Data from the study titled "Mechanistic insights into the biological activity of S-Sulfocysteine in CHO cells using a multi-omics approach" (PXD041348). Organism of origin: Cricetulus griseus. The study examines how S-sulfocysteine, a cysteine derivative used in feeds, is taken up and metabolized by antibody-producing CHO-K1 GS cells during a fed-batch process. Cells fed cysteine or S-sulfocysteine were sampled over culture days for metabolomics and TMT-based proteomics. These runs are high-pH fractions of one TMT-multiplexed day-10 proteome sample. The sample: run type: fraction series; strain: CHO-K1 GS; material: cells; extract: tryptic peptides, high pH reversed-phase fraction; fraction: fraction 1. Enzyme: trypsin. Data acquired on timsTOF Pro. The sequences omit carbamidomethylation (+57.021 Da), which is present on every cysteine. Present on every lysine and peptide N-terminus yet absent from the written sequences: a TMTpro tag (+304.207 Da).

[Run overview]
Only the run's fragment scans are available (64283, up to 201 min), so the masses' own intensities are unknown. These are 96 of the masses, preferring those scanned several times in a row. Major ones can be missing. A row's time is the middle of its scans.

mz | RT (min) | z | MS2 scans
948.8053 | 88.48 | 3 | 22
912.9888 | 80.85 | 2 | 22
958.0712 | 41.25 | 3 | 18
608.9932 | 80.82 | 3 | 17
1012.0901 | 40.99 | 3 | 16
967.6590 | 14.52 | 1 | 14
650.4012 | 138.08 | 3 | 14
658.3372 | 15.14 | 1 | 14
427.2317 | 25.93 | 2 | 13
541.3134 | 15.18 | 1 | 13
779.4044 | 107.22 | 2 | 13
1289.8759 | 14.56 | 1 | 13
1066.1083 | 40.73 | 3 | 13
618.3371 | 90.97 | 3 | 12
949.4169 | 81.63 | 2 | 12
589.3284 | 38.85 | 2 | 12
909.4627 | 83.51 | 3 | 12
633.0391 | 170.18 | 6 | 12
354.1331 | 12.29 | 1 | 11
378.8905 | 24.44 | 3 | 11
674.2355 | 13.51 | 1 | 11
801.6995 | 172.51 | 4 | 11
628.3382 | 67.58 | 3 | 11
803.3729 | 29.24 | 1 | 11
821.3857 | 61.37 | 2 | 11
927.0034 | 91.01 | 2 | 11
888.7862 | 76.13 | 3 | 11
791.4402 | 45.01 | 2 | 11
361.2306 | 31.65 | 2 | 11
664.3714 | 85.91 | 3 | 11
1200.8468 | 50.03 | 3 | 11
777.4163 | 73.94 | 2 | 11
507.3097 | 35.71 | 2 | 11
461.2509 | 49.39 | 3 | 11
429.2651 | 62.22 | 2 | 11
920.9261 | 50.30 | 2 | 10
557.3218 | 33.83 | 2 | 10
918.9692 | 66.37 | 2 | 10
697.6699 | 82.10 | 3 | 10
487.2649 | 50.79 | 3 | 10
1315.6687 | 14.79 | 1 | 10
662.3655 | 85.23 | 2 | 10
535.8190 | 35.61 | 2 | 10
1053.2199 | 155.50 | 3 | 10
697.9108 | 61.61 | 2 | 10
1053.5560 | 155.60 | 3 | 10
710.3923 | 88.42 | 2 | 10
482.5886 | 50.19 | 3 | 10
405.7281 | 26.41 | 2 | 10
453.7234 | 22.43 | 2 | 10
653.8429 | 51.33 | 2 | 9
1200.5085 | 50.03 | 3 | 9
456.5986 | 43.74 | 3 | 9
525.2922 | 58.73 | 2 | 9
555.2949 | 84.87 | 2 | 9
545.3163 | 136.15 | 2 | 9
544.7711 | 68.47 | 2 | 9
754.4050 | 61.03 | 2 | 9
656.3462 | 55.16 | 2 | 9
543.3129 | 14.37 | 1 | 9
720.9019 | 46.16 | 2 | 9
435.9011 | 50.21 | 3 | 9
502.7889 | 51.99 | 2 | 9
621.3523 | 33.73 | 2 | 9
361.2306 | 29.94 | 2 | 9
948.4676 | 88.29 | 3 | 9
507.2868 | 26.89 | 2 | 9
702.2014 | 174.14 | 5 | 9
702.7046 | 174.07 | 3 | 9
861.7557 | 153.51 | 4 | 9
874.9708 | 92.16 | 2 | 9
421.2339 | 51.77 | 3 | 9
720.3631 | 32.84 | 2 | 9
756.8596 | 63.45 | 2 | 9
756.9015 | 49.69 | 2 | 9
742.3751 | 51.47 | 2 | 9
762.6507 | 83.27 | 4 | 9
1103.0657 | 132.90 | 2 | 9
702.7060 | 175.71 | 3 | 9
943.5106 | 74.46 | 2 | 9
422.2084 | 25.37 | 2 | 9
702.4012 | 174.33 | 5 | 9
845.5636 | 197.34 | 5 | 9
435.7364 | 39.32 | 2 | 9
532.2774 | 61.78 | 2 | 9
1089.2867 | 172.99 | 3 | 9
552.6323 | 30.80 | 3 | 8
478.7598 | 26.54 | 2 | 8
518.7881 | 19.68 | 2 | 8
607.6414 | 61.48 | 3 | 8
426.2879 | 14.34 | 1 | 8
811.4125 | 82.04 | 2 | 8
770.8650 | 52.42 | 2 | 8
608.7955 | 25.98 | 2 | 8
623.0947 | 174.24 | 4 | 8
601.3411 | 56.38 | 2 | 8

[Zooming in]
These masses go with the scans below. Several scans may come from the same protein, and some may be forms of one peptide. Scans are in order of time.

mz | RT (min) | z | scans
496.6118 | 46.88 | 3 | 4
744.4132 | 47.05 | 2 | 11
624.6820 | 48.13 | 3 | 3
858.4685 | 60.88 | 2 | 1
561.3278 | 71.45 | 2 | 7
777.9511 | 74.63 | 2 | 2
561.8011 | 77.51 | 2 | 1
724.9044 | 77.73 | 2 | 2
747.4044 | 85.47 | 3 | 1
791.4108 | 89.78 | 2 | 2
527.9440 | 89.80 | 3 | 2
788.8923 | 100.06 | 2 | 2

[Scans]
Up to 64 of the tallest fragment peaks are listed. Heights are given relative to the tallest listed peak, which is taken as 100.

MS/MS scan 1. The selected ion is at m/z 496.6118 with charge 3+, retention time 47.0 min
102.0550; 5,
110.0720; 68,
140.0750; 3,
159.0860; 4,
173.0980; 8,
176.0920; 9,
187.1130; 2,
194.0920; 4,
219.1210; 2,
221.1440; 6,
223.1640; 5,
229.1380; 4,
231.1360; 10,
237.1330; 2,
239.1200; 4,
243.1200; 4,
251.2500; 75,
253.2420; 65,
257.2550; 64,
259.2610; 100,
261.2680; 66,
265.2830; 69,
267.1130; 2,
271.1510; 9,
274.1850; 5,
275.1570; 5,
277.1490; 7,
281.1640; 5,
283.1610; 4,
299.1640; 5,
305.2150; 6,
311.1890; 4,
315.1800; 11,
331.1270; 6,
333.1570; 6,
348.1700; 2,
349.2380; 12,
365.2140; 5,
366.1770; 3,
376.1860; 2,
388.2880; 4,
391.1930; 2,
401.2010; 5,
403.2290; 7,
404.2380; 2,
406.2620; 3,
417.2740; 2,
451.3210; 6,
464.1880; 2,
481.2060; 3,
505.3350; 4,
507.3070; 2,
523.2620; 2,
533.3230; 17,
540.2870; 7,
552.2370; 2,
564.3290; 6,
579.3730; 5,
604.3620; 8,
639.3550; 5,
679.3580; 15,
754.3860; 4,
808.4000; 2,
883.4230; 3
Putative peptide: TTGDETGAK (90%)
Protein: Small ribosomal subunit protein eS1 (RPS3A, A0A8C2MDS0)
Ion assignments:
679.3580	b4
305.2150	tag ion
564.3290	b3
451.3210	y1
102.0550	imm(E)
579.3730	y3
505.3350	y2-NH3
406.2620	b1
507.3070	b2
808.4000	b5

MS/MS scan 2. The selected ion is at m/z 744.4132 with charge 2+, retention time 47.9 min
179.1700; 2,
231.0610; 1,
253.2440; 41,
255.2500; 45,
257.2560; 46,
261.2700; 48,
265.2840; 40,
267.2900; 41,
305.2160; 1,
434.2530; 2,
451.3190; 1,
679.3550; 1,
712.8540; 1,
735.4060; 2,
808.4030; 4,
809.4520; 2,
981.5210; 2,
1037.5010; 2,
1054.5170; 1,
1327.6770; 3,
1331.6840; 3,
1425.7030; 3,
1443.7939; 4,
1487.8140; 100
The same neutral mass as scan 1, at another charge. Shared peaks include that scan's b4, b5 and y1.
Putative peptide: TTGDETGAK (90%)
Protein: Small ribosomal subunit protein eS1 (RPS3A, A0A8C2MDS0)
Ion assignments:
1487.8140	prec
808.4030	b5
1037.5010	b8
735.4060	prec-H2O++
981.5210	y7
679.3550	b4
451.3190	y1
305.2160	tag ion

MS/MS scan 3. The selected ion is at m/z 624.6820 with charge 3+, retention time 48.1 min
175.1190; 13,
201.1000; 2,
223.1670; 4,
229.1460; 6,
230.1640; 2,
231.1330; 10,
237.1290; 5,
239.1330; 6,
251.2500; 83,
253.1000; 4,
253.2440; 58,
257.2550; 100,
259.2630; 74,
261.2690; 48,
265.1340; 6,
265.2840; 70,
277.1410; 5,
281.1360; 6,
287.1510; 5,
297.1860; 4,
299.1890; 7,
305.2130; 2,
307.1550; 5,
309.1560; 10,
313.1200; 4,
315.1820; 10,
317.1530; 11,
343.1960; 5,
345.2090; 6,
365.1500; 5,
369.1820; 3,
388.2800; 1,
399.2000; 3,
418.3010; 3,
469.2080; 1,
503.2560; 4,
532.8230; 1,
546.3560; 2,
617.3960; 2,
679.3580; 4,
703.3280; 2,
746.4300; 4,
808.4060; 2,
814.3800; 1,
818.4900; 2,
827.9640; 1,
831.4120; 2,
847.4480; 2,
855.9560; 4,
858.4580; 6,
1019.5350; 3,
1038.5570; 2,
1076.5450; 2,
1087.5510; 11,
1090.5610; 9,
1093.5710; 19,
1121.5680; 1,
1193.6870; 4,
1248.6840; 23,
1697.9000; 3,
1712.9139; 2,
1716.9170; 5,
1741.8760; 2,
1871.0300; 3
Putative peptide: TTGDETGAKVER (90%)
Protein: Small ribosomal subunit protein eS1 (RPS3A, A0A8C2MDS0)
Ion assignments:
175.1190	y1
679.3580	b4
1193.6870	y8
1697.9000	b11
808.4060	b5
305.2130	tag ion
532.8230	y7++

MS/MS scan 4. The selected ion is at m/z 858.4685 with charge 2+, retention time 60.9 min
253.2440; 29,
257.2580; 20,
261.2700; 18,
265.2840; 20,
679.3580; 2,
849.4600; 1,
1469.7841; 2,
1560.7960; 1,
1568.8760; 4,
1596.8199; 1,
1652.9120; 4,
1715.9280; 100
Putative peptide: TTGDETGAKVE (85%); alternatively none of these (15%)
Protein: Small ribosomal subunit protein eS1 (RPS3A, A0A8C2MDS0)
Ion assignments:
1715.9280	prec
1568.8760	b10
679.3580	b4
1469.7841	b9
849.4600	prec-H2O++

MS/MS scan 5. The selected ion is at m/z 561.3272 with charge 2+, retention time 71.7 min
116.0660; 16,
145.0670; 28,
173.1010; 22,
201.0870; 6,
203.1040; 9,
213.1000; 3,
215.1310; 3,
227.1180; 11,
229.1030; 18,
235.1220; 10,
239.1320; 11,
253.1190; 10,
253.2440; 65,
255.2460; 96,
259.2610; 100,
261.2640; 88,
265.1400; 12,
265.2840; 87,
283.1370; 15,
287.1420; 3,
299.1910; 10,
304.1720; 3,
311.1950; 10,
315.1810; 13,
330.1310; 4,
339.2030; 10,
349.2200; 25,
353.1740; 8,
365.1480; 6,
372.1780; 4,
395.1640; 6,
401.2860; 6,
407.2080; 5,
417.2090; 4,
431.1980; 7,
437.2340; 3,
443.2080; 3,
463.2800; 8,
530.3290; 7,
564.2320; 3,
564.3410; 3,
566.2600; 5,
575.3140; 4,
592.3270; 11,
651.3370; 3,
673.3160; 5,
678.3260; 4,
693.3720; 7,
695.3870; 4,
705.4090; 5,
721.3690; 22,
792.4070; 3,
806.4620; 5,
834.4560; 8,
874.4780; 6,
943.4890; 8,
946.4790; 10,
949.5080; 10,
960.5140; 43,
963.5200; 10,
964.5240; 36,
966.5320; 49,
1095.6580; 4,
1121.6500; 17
Putative peptide: ASEELLR (80%); alternatively none of these (20%)
Protein: Nucleoside diphosphate kinase (Nme3, G3HBN6), if the peptide is right
Ion assignments:
721.3690	b4
1121.6500	prec
592.3270	b3
463.2800	b2
834.4560	b5
530.3290	y4
693.3720	a4
401.2860	y3
806.4620	a5

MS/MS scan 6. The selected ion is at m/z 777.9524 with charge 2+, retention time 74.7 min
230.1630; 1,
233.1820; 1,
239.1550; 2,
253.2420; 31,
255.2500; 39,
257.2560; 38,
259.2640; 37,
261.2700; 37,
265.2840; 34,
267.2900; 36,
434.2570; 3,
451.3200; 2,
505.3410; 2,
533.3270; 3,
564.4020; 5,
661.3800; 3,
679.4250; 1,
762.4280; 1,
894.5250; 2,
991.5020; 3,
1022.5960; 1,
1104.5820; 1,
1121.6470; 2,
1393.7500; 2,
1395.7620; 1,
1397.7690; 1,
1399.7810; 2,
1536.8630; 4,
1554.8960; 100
Putative peptide: EVQTNDLK (90%)
Protein: Small ribosomal subunit protein eS1 (RPS3A, A0A8C2MDS0)
Ion assignments:
1554.8960	prec
564.4020	y2
991.5020	b6
533.3270	b2
661.3800	b3
434.2570	b1
451.3200	y1
1121.6470	y7
894.5250	y5
1022.5960	y6
679.4250	y3
762.4280	b4
1104.5820	b7

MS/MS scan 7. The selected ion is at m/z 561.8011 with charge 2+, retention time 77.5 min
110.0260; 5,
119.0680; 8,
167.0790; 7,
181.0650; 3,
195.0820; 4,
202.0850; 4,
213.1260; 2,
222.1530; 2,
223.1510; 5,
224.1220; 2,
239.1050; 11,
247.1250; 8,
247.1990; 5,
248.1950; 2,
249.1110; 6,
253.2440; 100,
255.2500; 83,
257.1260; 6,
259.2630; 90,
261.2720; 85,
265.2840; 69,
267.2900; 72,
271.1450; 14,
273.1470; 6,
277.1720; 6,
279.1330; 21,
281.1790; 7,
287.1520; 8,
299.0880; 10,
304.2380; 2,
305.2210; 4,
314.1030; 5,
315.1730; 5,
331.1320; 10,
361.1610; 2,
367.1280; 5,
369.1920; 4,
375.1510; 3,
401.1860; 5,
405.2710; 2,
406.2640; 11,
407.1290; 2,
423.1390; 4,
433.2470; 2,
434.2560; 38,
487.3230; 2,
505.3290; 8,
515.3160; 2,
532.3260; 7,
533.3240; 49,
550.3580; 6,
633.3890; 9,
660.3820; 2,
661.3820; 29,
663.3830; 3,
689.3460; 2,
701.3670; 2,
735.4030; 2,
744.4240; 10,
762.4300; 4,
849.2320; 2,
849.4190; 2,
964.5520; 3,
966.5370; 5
Relative to scan 6, the neutral mass is about 432.30 Da lighter. The peaks in common include that scan's b1, b2, b3 and b4. Shifted by that mass: scan 6's y3 to 247.1250 (y2 here), y7 to 689.3460 (y6 here).
Putative peptide: EVQTNDL (90%)
Protein: Small ribosomal subunit protein eS1 (RPS3A, A0A8C2MDS0)
Ion assignments:
533.3240	b2
434.2560	b1
661.3820	b3
406.2640	a1
744.4240	b4-H2O
633.3890	a3
247.1250	y2
505.3290	a2
762.4300	b4
515.3160	b2-H2O
689.3460	y6

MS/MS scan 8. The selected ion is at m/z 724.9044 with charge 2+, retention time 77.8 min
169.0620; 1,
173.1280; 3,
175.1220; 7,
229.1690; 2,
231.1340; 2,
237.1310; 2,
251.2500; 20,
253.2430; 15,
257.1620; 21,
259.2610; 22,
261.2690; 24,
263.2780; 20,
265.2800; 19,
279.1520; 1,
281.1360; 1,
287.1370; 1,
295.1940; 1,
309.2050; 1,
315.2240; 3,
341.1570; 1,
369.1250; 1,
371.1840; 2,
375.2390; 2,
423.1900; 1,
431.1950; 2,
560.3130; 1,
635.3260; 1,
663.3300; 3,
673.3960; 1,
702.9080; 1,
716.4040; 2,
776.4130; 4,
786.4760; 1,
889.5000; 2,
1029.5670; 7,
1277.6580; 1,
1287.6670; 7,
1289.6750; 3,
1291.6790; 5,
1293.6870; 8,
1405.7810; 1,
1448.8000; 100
Putative peptide: DNELIGQTVR (99%)
Protein: Transcription elongation factor SPT5 (Supt5h, A0A9J7GLD6)
Ion assignments:
1448.8000	prec
257.1620	y2-NH3
1029.5670	y9
175.1220	y1
776.4130	b4
663.3300	b3
716.4040	prec-NH3++
889.5000	b5
375.2390	y3
560.3130	y5
673.3960	y6
786.4760	y7
635.3260	a3

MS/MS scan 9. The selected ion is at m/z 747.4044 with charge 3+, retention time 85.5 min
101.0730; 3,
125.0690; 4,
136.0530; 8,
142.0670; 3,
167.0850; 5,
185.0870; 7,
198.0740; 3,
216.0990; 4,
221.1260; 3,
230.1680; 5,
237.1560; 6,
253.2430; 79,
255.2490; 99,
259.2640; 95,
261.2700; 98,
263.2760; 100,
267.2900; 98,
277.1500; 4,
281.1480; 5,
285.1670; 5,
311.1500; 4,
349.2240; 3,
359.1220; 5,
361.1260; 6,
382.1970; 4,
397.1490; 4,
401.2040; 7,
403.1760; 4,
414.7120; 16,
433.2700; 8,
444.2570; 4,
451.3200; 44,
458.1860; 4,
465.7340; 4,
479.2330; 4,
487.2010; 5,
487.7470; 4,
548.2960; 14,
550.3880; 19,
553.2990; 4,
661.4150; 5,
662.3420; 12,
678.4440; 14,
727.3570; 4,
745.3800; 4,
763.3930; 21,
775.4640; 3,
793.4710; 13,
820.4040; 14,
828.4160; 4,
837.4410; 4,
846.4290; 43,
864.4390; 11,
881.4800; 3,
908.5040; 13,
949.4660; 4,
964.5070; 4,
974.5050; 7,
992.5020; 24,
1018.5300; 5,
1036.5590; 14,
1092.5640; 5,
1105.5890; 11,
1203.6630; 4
Putative peptide: QDNTTQLVQDDQVK (99%)
Protein: AT-rich interactive domain-containing protein 4A (Arid4a, A0A8C2MGA7)
Ion assignments:
451.3200	y1
846.4290	b5-H2O
992.5020	b6
763.3930	b4
550.3880	y2
1036.5590	y6
678.4440	y3
548.2960	b2
793.4710	y4
908.5040	y5
662.3420	b3
864.4390	b5
1105.5890	b7
433.2700	b1
974.5050	b6-H2O
661.4150	y3-NH3
1018.5300	y6-H2O
359.1220	int QDD
964.5070	a6
745.3800	b4-H2O
458.1860	int VQDD
775.4640	y4-H2O

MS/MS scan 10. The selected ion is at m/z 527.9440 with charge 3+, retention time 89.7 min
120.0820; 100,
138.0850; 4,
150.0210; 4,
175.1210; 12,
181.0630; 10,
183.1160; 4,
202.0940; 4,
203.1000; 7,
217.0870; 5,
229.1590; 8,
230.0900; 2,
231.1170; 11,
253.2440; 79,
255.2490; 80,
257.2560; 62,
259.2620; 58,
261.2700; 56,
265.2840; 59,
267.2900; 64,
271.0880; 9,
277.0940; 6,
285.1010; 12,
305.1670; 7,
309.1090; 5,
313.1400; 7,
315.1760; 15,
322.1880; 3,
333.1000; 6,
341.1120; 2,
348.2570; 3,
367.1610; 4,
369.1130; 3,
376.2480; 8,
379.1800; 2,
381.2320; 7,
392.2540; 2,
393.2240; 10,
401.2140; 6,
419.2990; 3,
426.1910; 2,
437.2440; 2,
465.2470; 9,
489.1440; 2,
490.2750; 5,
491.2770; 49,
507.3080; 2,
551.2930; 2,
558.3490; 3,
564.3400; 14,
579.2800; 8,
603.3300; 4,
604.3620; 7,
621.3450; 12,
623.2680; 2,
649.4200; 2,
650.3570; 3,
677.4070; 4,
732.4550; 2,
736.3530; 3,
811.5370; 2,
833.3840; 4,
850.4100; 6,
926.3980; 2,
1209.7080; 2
Putative peptide: ADLQNDEVAFR (99%)
Protein: Small ribosomal subunit protein eS1 (RPS3A, A0A8C2MDS0)
Ion assignments:
120.0820	imm(F)
491.2770	b2
621.3450	y5
175.1210	y1
393.2240	y3
376.2480	b1
604.3620	b3
850.4100	y7
603.3300	y5-H2O
833.3840	y7-NH3
322.1880	y2
736.3530	y6
348.2570	a1

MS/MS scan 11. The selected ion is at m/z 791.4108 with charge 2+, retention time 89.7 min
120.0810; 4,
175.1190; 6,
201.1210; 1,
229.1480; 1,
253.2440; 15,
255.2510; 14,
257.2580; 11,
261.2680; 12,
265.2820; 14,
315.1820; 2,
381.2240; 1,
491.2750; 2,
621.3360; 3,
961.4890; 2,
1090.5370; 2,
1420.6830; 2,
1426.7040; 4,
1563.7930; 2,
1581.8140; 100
The same neutral mass as scan 10, in a different charge state and at about the same time. The peaks in common include that scan's b2, y1 and y5.
Putative peptide: ADLQNDEVAFR (90%)
Protein: Small ribosomal subunit protein eS1 (RPS3A, A0A8C2MDS0)
Ion assignments:
1581.8140	prec
175.1190	y1
120.0810	imm(F)
621.3360	y5
491.2750	b2
961.4890	b6
1090.5370	b7

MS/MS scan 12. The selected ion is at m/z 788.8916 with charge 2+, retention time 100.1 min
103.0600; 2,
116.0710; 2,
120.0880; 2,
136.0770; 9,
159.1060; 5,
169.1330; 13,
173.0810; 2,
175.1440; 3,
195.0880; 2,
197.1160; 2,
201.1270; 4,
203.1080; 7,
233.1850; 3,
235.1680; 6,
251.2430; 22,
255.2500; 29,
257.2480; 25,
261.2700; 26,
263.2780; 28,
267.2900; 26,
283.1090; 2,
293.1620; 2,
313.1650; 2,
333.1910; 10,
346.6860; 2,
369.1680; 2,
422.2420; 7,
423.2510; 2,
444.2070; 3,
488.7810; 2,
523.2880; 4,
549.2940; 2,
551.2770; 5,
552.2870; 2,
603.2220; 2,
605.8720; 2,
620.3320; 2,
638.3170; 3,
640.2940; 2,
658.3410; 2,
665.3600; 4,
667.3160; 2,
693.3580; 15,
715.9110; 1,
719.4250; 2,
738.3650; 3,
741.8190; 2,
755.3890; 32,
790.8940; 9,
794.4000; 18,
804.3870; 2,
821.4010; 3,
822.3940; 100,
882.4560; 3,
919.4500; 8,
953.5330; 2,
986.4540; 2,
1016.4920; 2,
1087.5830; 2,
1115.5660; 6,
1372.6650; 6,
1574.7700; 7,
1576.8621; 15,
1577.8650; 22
Putative peptide: AD(-18.01)GYEPPVQESV (80%); alternatively none of these (20%)
Protein: Small ribosomal subunit protein eS1 (RPS3A, A0A8C2MDS0), if the peptide is right
Ion assignments:
822.3940	b5
755.3890	y7
794.4000	a5
693.3580	b4
136.0770	imm(Y)
919.4500	b6
422.2420	int PPVQ
1115.5660	b8
1372.6650	b10
551.2770	int PPVQE
665.3600	a4
638.3170	int PPVQES
738.3650	y7-NH3
444.2070	y4-H2O
658.3410	y6
1016.4920	b7
804.3870	b5-H2O

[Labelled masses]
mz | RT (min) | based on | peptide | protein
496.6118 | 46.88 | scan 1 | TTGDETGAK | RPS3A
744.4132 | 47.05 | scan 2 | TTGDETGAK | RPS3A
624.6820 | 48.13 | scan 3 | TTGDETGAKVER | RPS3A
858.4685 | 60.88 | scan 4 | TTGDETGAKVE | RPS3A
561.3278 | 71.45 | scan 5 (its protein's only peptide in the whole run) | ASEELLR (uncertain) | Nme3, if the peptide is right (rests on one peptide)
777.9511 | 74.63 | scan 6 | EVQTNDLK | RPS3A
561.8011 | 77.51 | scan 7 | EVQTNDL | RPS3A
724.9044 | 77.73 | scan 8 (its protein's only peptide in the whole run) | DNELIGQTVR | Supt5h (rests on one peptide)
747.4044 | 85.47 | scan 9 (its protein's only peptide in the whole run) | QDNTTQLVQDDQVK | Arid4a (rests on one peptide)
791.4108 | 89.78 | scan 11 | ADLQNDEVAFR | RPS3A
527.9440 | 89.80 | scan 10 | ADLQNDEVAFR | RPS3A
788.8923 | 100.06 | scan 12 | AD(-18.01)GYEPPVQESV (uncertain) | RPS3A, if the peptide is right

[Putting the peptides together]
- Scans 1, 2, 3, 4, 6, 7, 10 and 11: 6 peptides of Small ribosomal subunit protein eS1 (RPS3A, A0A8C2MDS0). These scans cover residues 76-86, 179-186 and 244-255 of its 267 residues. Scan 12 may belong here too.